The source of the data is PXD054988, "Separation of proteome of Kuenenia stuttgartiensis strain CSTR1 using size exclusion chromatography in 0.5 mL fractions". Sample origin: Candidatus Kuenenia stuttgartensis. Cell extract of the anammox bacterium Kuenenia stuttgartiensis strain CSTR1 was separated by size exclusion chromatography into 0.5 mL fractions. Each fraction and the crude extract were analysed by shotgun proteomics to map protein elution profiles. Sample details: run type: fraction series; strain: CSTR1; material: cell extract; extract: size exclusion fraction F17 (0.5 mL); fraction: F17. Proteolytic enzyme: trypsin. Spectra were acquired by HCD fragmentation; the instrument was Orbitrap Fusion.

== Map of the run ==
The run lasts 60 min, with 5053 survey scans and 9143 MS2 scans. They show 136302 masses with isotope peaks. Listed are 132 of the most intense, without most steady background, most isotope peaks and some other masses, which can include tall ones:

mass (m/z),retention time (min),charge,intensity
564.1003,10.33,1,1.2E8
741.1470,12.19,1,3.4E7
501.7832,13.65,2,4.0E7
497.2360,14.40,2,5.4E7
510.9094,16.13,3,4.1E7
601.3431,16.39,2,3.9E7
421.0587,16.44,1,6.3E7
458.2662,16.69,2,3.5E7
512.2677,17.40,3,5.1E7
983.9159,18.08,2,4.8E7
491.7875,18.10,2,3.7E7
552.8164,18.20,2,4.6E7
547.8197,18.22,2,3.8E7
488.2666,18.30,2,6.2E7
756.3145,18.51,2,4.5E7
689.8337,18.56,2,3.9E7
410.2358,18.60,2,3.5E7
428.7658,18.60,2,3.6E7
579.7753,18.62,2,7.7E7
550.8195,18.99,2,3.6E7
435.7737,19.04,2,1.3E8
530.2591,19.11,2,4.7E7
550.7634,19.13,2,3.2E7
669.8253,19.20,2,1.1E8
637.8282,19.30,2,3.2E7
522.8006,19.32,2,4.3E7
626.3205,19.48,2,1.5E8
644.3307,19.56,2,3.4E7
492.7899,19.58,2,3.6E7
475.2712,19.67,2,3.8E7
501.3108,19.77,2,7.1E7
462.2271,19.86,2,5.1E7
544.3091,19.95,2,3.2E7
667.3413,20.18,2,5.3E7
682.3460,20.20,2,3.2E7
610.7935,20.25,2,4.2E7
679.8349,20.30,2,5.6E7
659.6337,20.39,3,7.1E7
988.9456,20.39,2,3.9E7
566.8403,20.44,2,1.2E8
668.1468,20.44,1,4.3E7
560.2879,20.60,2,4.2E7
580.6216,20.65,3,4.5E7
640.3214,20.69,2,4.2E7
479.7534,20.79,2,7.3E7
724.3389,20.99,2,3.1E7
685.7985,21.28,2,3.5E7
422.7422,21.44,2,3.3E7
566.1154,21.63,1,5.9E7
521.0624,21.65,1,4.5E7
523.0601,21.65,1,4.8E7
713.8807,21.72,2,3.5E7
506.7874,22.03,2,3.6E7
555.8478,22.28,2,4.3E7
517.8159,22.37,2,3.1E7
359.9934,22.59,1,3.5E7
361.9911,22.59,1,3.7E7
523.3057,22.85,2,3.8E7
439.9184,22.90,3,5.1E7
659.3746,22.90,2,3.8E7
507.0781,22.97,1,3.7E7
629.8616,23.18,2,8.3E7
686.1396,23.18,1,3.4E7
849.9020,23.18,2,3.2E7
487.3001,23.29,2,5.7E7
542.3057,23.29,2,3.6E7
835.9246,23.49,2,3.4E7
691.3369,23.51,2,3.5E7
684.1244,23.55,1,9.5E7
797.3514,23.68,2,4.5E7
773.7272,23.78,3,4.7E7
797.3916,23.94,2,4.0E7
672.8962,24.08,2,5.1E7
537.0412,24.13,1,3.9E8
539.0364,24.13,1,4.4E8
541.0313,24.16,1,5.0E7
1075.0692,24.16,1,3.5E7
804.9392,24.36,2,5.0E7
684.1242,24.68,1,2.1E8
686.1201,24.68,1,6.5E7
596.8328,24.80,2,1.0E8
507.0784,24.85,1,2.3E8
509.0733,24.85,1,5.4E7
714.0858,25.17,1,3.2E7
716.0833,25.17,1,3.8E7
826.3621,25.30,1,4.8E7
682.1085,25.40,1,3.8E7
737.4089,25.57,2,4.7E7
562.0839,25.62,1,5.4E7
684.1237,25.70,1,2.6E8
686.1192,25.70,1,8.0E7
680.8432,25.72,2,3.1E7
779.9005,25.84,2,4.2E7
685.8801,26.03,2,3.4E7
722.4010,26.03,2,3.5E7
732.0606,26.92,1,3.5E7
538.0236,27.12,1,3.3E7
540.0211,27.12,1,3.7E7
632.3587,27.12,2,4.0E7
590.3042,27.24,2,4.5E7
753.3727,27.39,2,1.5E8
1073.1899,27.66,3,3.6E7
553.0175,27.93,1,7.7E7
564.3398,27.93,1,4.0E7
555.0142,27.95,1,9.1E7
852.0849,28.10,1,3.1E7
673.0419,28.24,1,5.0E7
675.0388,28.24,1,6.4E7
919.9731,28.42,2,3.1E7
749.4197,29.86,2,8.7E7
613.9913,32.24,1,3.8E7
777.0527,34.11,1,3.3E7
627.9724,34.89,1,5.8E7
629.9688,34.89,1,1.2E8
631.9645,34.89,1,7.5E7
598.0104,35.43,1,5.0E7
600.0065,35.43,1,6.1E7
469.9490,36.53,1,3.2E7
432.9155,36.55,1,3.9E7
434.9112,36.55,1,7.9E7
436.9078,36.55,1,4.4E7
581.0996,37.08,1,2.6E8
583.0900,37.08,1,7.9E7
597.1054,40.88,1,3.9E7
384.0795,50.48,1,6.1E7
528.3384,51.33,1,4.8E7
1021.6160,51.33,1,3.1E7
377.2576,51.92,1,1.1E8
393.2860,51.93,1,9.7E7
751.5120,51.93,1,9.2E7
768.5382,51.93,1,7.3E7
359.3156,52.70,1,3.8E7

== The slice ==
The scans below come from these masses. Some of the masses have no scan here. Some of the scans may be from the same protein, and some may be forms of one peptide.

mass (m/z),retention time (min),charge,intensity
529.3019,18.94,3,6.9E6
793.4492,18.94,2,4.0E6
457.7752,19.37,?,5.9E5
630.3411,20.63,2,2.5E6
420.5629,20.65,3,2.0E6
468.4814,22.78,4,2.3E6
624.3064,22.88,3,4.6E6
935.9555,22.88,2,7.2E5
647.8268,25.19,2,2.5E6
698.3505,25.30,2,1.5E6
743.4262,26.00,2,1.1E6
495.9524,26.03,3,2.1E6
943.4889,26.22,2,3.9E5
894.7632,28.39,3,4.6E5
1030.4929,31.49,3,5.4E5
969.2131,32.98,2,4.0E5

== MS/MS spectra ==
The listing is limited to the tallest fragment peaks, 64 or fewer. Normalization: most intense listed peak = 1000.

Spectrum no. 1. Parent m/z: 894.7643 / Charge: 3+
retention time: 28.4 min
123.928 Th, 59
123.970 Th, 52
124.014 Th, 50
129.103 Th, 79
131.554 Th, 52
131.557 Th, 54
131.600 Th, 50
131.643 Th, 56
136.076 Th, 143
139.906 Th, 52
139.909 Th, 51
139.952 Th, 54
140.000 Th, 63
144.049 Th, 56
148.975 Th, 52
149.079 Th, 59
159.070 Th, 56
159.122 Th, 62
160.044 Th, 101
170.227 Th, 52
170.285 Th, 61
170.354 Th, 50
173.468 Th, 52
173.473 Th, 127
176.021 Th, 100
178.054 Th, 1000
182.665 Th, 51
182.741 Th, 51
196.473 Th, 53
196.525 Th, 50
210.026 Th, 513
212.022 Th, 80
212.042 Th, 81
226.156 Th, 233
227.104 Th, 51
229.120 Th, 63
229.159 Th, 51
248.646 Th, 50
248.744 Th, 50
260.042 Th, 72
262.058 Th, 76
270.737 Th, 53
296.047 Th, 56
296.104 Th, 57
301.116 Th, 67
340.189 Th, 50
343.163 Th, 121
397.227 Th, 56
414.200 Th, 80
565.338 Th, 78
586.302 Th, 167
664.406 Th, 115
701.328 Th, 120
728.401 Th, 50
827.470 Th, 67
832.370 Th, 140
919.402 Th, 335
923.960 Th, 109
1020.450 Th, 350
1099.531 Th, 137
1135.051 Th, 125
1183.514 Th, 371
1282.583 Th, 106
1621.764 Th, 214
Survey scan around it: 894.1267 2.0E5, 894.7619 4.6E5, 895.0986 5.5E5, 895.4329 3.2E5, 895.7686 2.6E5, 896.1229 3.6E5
Best hit: LDNAATSYPKPEIVYTSMDTFYR 0.99
Annotated peaks: 136.076: immonium Y | 229.120: b(2) | 301.116: DNA internal | 340.189: PEI internal | 343.163: b(3) | 414.200: b(4) | 565.338: PKPEI internal | 586.302: y(4) | 664.406: PKPEIV internal | 701.328: y(5) | 832.370: y(6) | 919.402: y(7) | 923.960: y(15)^2 | 1020.450: y(8) | 1099.531: b(20)^2 | 1135.051: y(19)^2 | 1183.514: y(9) | 1282.583: y(10) | 1621.764: y(13)

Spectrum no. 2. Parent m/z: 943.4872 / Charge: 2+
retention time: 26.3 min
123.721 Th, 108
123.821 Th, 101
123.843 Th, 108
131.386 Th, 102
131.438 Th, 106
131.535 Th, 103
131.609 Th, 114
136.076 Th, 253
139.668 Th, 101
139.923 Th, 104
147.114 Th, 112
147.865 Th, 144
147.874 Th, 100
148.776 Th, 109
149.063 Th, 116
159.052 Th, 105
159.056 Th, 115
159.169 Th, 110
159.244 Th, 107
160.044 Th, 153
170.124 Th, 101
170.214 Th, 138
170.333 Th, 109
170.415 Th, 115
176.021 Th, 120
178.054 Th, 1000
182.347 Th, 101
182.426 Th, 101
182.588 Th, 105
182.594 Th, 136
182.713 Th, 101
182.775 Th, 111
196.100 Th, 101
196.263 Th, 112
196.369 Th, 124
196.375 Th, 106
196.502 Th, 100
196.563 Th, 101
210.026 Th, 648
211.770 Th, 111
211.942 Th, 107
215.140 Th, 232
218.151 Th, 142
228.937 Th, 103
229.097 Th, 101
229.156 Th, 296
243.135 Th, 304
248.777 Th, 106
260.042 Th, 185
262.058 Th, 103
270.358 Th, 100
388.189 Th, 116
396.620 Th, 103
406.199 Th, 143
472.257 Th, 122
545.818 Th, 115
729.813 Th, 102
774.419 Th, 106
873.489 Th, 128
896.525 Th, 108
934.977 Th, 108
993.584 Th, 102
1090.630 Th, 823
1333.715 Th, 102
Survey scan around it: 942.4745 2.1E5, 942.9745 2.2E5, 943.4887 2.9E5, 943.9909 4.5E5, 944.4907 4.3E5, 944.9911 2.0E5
Best hit: no peptide assigned

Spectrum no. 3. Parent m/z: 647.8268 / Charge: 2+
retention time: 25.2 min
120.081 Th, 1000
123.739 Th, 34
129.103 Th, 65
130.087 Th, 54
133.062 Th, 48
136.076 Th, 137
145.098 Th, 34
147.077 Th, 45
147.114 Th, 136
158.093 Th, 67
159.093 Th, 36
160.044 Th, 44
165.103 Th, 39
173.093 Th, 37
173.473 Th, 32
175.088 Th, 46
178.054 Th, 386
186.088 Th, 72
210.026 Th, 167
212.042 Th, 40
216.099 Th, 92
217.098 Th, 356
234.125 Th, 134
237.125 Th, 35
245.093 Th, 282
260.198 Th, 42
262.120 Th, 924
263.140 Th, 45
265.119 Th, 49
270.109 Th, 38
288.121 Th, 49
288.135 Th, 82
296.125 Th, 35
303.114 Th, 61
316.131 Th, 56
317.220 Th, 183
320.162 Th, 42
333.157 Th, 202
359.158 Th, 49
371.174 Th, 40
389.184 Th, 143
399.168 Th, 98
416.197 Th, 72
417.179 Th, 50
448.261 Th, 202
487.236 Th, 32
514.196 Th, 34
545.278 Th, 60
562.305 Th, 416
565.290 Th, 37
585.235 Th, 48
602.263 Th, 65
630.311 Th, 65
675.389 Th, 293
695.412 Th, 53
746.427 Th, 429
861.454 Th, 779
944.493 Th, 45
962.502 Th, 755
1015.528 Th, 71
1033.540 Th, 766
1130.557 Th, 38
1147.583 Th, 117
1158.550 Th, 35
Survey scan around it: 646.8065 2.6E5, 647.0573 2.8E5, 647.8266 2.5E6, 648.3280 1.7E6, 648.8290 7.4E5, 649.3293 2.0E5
Best hit: FNATDAINMGIK 0.99
Annotated peaks: 120.081: immonium F | 129.103: y(1)-H2O | 130.087: y(1)-NH3 | 145.098: AT-CO internal | 147.114: y(1) | 158.093: NA-CO internal | 173.093: AT internal | 186.088: NA internal | 234.125: a(2) | 245.093: b(2)-NH3 | 260.198: y(2) | 262.120: b(2) | 270.109: ATD-H2O internal | 288.121: ATD internal | 303.114: NMG internal | 316.131: b(3)-NH3 | 317.220: y(3) | 333.157: b(3) | 359.158: ATDA internal | 416.197: b(4)-H2O | 417.179: b(4)-NH3 | 448.261: y(4) | 545.278: y(5)-NH3 | 562.305: y(5) | 565.290: y(11)-H2O^2 | 602.263: b(6)-H2O | 675.389: y(6) | 746.427: y(7) | 861.454: y(8) | 944.493: y(9)-H2O | 962.502: y(9) | 1015.528: y(10)-H2O | 1033.540: y(10) | 1130.557: y(11)-NH3 | 1147.583: y(11)

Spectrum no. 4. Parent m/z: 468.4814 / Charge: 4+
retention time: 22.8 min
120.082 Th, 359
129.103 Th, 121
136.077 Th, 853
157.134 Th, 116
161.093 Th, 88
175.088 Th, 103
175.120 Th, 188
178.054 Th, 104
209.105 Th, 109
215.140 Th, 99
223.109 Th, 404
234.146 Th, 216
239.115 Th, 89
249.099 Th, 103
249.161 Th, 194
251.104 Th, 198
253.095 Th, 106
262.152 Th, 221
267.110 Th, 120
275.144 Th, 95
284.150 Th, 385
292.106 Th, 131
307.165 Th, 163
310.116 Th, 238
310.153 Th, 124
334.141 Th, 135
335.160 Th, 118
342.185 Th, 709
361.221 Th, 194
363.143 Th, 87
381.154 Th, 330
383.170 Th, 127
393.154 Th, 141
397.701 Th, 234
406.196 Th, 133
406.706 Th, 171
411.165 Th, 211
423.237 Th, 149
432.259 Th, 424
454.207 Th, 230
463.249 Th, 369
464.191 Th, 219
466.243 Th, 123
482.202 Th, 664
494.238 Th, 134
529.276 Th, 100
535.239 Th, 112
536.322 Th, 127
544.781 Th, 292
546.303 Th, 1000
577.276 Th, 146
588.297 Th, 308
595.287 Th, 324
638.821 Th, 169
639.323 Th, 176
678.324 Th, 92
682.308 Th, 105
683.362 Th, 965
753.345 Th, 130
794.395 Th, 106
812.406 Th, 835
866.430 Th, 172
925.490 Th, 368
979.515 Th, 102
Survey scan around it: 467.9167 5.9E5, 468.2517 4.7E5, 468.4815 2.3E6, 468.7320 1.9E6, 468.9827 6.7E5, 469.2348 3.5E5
Best hit: TGDHAITSYLEHNAVSR 0.99
Annotated peaks: 136.077: immonium Y | 175.120: y(1) | 209.105: HA internal | 215.140: IT internal | 223.109: SY-CO internal | 239.115: EH-CO internal | 249.099: EH-H2O internal | 251.104: SY internal | 253.095: DH internal | 262.152: y(2) | 267.110: EH internal | 310.116: GDH internal | 342.185: y(6)^2 | 361.221: y(3) | 363.143: EHN-H2O internal | 381.154: EHN internal | 383.170: a(4) | 393.154: b(4)-H2O | 397.701: y(7)-H2O^2 | 406.706: y(7)^2 | 411.165: b(4) | 423.237: HAIT internal | 432.259: y(4) | 454.207: a(5) | 463.249: y(8)^2 | 464.191: b(5)-H2O | 482.202: b(5) | 494.238: LEHN internal | 529.276: y(5)-NH3 | 544.781: y(9)^2 | 546.303: y(5) | 577.276: b(6)-H2O | 588.297: y(10)^2 | 595.287: b(6) | 638.821: y(11)^2 | 639.323: y(11)^2 13C | 678.324: b(7)-H2O | 683.362: y(6) | 794.395: y(7)-H2O | 812.406: y(7) | 925.490: y(8)

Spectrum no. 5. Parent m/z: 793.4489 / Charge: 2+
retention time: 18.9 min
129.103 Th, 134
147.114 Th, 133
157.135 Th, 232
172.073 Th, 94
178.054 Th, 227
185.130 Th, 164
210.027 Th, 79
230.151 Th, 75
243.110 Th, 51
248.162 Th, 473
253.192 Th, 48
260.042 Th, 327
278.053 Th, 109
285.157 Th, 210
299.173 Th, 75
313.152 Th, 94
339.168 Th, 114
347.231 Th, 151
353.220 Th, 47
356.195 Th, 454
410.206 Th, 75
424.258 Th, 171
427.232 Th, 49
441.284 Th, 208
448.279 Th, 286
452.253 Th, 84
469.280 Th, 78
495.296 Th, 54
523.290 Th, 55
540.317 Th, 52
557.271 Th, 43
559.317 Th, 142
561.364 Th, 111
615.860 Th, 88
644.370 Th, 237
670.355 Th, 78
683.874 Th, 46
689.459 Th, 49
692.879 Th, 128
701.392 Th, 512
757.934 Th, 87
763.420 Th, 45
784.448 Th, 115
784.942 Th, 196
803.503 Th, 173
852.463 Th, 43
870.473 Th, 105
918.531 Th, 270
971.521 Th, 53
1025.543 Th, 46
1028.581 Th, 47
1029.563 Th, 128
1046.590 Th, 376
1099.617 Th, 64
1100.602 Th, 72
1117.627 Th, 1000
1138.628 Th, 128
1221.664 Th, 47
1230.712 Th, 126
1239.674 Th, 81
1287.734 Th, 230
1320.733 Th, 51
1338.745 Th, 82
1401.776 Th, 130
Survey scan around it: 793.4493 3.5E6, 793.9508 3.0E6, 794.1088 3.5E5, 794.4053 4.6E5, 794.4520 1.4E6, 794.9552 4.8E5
Best hit: ALNGLAQDNKITVTK 0.99
Annotated peaks: 129.103: y(1)-H2O | 147.114: y(1) | 157.135: a(2) | 172.073: NG internal | 185.130: b(2) | 230.151: y(2)-H2O | 248.162: y(2) | 285.157: LNG internal | 299.173: b(3) | 339.168: b(4)-NH3 | 347.231: y(3) | 356.195: b(4) | 441.284: a(5) | 448.279: y(4) | 452.253: b(5)-NH3 | 469.280: b(5) | 523.290: b(6)-NH3 | 540.317: b(6) | 559.317: y(10)^2 | 561.364: y(5) | 615.860: y(11)^2 | 644.370: y(12)^2 | 689.459: y(6) | 692.879: y(13)-NH3^2 | 701.392: y(13)^2 | 757.934: y(14)^2 | 784.448: parent-H2O^2 | 784.942: parent-NH3^2 | 803.503: y(7) | 918.531: y(8) | 1025.543: b(10) | 1028.581: y(9)-H2O | 1029.563: y(9)-NH3 | 1046.590: y(9) | 1099.617: y(10)-H2O | 1100.602: y(10)-NH3 | 1117.627: y(10) | 1138.628: b(11) | 1221.664: b(12)-H2O | 1230.712: y(11) | 1239.674: b(12) | 1287.734: y(12) | 1320.733: b(13)-H2O | 1338.745: b(13) | 1401.776: y(13)

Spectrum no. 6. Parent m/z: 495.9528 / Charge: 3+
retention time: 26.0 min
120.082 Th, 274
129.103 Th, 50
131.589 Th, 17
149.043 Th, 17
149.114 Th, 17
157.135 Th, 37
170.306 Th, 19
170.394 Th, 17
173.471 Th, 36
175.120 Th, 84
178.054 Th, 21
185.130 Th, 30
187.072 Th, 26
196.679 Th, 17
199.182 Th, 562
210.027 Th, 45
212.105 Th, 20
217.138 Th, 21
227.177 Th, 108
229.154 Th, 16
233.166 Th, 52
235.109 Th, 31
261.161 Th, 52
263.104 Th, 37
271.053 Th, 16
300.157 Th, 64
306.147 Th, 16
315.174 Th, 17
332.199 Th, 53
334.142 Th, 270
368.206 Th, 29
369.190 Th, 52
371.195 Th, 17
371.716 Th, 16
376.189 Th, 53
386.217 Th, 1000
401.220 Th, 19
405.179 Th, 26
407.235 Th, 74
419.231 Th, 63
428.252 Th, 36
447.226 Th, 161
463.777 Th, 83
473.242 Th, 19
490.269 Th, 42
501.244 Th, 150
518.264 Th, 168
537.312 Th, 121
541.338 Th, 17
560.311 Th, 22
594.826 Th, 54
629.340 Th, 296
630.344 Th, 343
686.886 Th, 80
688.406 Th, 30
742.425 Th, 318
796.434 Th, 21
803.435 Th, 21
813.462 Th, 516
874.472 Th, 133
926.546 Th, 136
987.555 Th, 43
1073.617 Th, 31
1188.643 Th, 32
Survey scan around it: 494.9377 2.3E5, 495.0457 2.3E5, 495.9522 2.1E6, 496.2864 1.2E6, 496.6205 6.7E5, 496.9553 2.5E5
Best hit: IIADFLAIKDPNR 0.99
Annotated peaks: 120.082: immonium F | 157.135: IA-CO internal | 175.120: y(1) | 185.130: IA internal | 187.072: AD internal | 199.182: a(2) | 212.105: PN internal | 227.177: b(2) | 233.166: FL-CO internal | 235.109: DF-CO internal | 261.161: FL internal | 263.104: DF internal | 300.157: IAD internal | 315.174: y(5)^2 | 332.199: FLA internal | 334.142: ADF internal | 368.206: y(3)-H2O | 369.190: y(3)-NH3 | 371.716: y(6)^2 | 376.189: DFL internal | 386.217: y(3) | 407.235: y(7)^2 | 428.252: AIKD internal | 447.226: IADF internal | 463.777: y(8)^2 | 501.244: y(4) | 537.312: y(9)^2 | 560.311: b(5) | 594.826: y(10)^2 | 629.340: y(5) | 630.344: y(11)^2 | 686.886: y(12)^2 | 742.425: y(6) | 796.434: y(7)-NH3 | 813.462: y(7) | 926.546: y(8) | 1073.617: y(9) | 1188.643: y(10)

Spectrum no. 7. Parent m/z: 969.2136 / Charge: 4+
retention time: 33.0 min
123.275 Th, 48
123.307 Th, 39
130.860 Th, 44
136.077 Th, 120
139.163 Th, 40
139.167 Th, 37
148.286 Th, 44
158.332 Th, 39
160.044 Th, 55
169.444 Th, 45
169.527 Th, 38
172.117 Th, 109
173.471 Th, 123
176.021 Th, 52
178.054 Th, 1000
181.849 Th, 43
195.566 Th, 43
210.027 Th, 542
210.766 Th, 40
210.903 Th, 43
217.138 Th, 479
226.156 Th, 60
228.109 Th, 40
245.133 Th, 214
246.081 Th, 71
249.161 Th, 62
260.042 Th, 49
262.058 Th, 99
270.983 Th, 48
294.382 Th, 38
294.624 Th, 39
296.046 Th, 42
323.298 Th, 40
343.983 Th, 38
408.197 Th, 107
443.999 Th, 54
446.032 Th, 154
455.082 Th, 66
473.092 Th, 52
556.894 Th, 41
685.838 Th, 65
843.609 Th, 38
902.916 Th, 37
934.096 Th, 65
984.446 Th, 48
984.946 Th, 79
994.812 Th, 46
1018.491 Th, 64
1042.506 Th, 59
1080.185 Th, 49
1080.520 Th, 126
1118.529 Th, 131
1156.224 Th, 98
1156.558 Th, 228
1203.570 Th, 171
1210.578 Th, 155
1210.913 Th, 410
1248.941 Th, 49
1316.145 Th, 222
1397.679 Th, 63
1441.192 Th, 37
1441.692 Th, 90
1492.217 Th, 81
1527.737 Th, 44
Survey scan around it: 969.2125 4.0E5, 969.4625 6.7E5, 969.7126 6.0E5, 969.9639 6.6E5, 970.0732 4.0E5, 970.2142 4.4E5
Best hit: MIYLDNAATSYPKPEIVYTSMDTFYRTMGANPGR 0.90
Annotated peaks: 136.077: immonium Y | 217.138: a(2) | 245.133: b(2) | 408.197: b(3) | 685.838: y(12)^2 | 902.916: y(16)^2 | 984.446: y(17)^2 | 984.946: y(17)^2 13C | 994.812: y(26)^3 | 1018.491: y(27)^3 | 1080.185: y(29)^3 | 1080.520: y(29)^3 13C | 1118.529: y(30)^3 | 1156.224: y(31)^3 | 1156.558: y(31)^3 13C | 1203.570: y(21)^2 | 1210.578: y(32)^3 | 1210.913: y(32)^3 13C | 1316.145: y(23)^2 | 1397.679: y(24)^2 | 1441.192: y(25)^2 | 1441.692: y(25)^2 13C | 1527.737: b(26)-NH3^2

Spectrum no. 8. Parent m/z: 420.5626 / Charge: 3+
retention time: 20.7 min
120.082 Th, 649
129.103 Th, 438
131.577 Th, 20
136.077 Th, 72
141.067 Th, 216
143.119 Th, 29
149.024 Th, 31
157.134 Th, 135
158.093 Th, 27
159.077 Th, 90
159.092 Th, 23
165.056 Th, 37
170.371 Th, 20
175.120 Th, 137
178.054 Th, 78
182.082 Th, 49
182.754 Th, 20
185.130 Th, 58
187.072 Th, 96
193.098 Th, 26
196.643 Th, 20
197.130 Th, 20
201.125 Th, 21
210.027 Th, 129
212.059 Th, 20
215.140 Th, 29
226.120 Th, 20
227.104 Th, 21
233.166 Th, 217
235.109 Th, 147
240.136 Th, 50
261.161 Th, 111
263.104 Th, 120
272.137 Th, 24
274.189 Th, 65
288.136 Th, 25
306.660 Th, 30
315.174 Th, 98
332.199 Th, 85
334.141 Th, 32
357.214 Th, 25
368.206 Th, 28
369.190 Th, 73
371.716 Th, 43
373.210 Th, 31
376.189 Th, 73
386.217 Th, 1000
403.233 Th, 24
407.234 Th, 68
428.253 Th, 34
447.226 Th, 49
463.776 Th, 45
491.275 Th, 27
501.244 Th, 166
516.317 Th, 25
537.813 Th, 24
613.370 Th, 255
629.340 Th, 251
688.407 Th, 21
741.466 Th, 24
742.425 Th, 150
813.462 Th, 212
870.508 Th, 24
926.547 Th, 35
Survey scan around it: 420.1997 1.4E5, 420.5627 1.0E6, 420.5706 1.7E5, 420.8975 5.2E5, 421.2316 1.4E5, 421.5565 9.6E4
Relative to scan 6, the neutral mass is about 226.17 Da lighter. Recurring here: scan 6's y(5), y(5)^2, y(6), y(6)^2, y(7), y(7)^2, y(8) and y(8)^2. Shifted by that mass: scan 6's b(5) to 334.141 (b(3) here).
Best hit: ADFLAIKDPNR 0.99
Annotated peaks: 120.082: immonium F | 157.134: LA-CO internal | 158.093: y(1)-NH3 | 159.077: a(2) | 175.120: y(1) | 185.130: LA internal | 187.072: b(2) | 233.166: FL-CO internal | 235.109: DF-CO internal | 261.161: FL internal | 263.104: DF internal | 272.137: y(2)-NH3 | 306.660: y(5)-NH3^2 | 315.174: y(5)^2 | 332.199: FLA internal | 334.141: b(3) | 357.214: IKD internal | 368.206: y(3)-H2O | 369.190: y(3)-NH3 | 371.716: y(6)^2 | 376.189: DFL internal | 386.217: y(3) | 407.234: y(7)^2 | 428.253: AIKD internal | 447.226: b(4) | 463.776: y(8)^2 | 501.244: y(4) | 629.340: y(5) | 742.425: y(6) | 813.462: y(7) | 926.547: y(8)

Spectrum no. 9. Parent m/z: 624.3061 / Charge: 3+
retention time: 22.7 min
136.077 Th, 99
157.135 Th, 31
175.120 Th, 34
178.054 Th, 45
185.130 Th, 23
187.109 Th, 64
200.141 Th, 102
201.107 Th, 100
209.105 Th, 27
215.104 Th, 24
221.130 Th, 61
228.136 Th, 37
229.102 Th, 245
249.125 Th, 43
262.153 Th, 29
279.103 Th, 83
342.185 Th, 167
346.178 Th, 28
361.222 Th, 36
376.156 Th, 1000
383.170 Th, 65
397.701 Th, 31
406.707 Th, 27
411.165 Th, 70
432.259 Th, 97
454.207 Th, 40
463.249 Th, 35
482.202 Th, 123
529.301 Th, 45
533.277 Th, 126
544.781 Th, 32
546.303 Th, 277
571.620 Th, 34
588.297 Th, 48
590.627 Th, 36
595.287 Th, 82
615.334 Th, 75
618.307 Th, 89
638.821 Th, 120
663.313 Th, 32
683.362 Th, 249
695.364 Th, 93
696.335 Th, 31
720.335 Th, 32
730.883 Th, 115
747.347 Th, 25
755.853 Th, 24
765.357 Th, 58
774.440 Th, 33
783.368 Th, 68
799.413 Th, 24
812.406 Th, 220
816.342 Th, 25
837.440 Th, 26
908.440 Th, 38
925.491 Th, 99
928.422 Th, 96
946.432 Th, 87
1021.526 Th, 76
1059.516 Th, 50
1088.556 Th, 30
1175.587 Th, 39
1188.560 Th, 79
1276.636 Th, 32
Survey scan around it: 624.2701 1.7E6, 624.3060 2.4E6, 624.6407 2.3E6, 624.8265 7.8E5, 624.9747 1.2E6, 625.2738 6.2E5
Same neutral mass as scan 4, in a different charge state and at about the same time. The peaks in common include that scan's y(6)^2, y(7), y(7)^2, y(8), y(8)^2, y(9)^2, y(10)^2 and y(11)^2.
Best hit: TGDHAITSYLEHNAVSR 0.99
Annotated peaks: 136.077: immonium Y | 157.135: AI-CO internal | 175.120: y(1) | 185.130: AI internal | 187.109: VS internal | 209.105: HA internal | 262.153: y(2) | 342.185: y(6)^2 | 361.222: y(3) | 383.170: a(4) | 397.701: y(7)-H2O^2 | 406.707: y(7)^2 | 411.165: b(4) | 432.259: y(4) | 454.207: a(5) | 463.249: y(8)^2 | 482.202: b(5) | 533.277: y(14)^3 | 544.781: y(9)^2 | 546.303: y(5) | 571.620: y(15)^3 | 588.297: y(10)^2 | 590.627: y(16)^3 | 595.287: b(6) | 618.307: parent-H2O^3 | 638.821: y(11)^2 | 663.313: b(12)^2 | 683.362: y(6) | 695.364: y(12)^2 | 696.335: b(7) | 720.335: b(13)^2 | 730.883: y(13)^2 | 747.347: b(14)-NH3^2 | 755.853: b(14)^2 | 765.357: b(8)-H2O | 783.368: b(8) | 799.413: y(14)^2 | 812.406: y(7) | 925.491: y(8) | 928.422: b(9)-H2O | 946.432: b(9) | 1059.516: b(10) | 1088.556: y(9) | 1175.587: y(10) | 1188.560: b(11) | 1276.636: y(11)

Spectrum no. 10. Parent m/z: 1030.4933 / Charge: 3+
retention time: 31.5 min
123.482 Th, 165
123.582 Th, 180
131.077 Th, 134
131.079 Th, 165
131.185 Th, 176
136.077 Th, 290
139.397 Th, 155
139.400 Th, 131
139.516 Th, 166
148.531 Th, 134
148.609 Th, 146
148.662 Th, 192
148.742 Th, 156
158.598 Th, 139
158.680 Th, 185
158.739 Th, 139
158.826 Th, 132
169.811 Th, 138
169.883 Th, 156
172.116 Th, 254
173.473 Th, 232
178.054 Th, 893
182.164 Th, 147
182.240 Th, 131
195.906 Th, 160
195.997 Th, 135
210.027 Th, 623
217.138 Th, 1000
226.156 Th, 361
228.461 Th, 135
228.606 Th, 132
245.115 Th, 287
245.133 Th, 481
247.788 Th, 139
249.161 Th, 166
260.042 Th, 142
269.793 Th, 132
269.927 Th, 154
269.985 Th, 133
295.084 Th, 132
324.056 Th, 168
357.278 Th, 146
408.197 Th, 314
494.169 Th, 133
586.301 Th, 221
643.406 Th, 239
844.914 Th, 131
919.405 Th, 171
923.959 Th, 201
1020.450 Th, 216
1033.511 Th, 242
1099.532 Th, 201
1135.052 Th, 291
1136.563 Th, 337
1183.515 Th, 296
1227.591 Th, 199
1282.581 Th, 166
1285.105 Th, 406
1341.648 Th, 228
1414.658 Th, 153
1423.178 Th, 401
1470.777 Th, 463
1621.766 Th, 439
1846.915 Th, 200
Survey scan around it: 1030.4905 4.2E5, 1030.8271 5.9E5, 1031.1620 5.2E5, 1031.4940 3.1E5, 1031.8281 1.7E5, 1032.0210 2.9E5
Against scan 1, this peptide measures about 407.19 Da heavier. Shared peaks include that scan's y(4), y(7), y(8), y(9), y(10), y(13), y(15)^2 and y(19)^2.
Best hit: MIYLDNAATSYPKPEIVYTSMDTFYR 0.99
Annotated peaks: 136.077: immonium Y | 217.138: a(2) | 245.133: b(2) | 408.197: b(3) | 586.301: y(4) | 919.405: y(7) | 923.959: y(15)^2 | 1020.450: y(8) | 1099.532: y(18)^2 | 1135.052: y(19)^2 | 1183.515: y(9) | 1227.591: y(21)^2 | 1282.581: y(10) | 1285.105: y(22)^2 | 1341.648: y(23)^2 | 1414.658: y(24)-NH3^2 | 1423.178: y(24)^2 | 1621.766: y(13) | 1846.915: y(15)

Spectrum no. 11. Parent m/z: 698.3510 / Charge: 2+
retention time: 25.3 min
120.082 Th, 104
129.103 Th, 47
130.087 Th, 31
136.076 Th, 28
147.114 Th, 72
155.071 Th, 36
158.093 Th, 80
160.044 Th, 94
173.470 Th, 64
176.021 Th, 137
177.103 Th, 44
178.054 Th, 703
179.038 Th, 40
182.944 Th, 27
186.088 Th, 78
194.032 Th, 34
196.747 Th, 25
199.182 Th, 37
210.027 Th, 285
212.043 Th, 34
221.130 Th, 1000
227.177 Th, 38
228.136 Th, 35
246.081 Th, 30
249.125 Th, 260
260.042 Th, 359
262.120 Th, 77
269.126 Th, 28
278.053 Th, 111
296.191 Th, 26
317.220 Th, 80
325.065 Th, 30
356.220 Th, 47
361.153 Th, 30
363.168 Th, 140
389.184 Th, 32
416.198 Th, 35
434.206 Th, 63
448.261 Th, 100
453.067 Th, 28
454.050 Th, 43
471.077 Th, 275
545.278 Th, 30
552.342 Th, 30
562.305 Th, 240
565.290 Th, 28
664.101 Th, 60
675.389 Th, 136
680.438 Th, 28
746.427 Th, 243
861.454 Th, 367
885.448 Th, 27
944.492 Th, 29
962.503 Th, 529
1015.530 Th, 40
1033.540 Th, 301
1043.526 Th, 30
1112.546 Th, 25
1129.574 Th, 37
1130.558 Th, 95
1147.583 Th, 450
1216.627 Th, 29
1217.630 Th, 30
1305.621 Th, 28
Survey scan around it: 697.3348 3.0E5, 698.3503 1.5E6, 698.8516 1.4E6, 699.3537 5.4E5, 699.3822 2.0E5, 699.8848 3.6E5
Against scan 3, the neutral mass is about 101.05 Da heavier. Shared peaks include that scan's y(4), y(5), y(6), y(7), y(8), y(9), y(10) and y(11). Shifted by that mass: that scan's b(2) to 363.168 (b(3) here), b(3) to 434.206 (b(4) here).
Best hit: TFNATDAINMGIK 0.99
Annotated peaks: 120.082: immonium F | 129.103: y(1)-H2O | 130.087: y(1)-NH3 | 147.114: y(1) | 158.093: NA-CO internal | 186.088: NA internal | 221.130: a(2) | 228.136: IN internal | 249.125: b(2) | 262.120: FN internal | 317.220: y(3) | 363.168: b(3) | 416.198: b(4)-H2O | 434.206: b(4) | 448.261: y(4) | 545.278: y(5)-NH3 | 562.305: y(5) | 565.290: y(11)-H2O^2 | 675.389: y(6) | 746.427: y(7) | 861.454: y(8) | 944.492: y(9)-H2O | 962.503: y(9) | 1015.530: y(10)-H2O | 1033.540: y(10) | 1129.574: y(11)-H2O | 1130.558: y(11)-NH3 | 1147.583: y(11)

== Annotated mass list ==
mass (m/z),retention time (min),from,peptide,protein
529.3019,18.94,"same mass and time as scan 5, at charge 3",ALNGLAQDNKITVTK,csdB
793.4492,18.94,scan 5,ALNGLAQDNKITVTK,csdB
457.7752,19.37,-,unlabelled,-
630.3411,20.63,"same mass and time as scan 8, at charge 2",ADFLAIKDPNR,csdB
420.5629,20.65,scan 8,ADFLAIKDPNR,csdB
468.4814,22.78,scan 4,TGDHAITSYLEHNAVSR,csdB
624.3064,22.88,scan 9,TGDHAITSYLEHNAVSR,csdB
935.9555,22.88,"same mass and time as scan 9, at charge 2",TGDHAITSYLEHNAVSR,csdB
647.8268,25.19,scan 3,FNATDAINMGIK,csdB
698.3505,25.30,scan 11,TFNATDAINMGIK,csdB
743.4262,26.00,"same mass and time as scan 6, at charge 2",IIADFLAIKDPNR,csdB
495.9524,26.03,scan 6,IIADFLAIKDPNR,csdB
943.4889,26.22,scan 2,unlabelled,-
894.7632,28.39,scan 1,LDNAATSYPKPEIVYTSMDTFYR,csdB
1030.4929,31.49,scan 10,MIYLDNAATSYPKPEIVYTSMDTFYR,csdB
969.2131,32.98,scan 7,MIYLDNAATSYPKPEIVYTSMDTFYRTMGANPGR,csdB

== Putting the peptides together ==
- Scans 1, 3, 4, 5, 6, 7, 8, 9, 10 and 11: 9 peptides of cysteine desulfurase (csdB, Q1Q0I8, Kuenenia stuttgartiensis). These scans cover residues 1-34, 53-65, 69-81 and 86-117 of its 383 residues.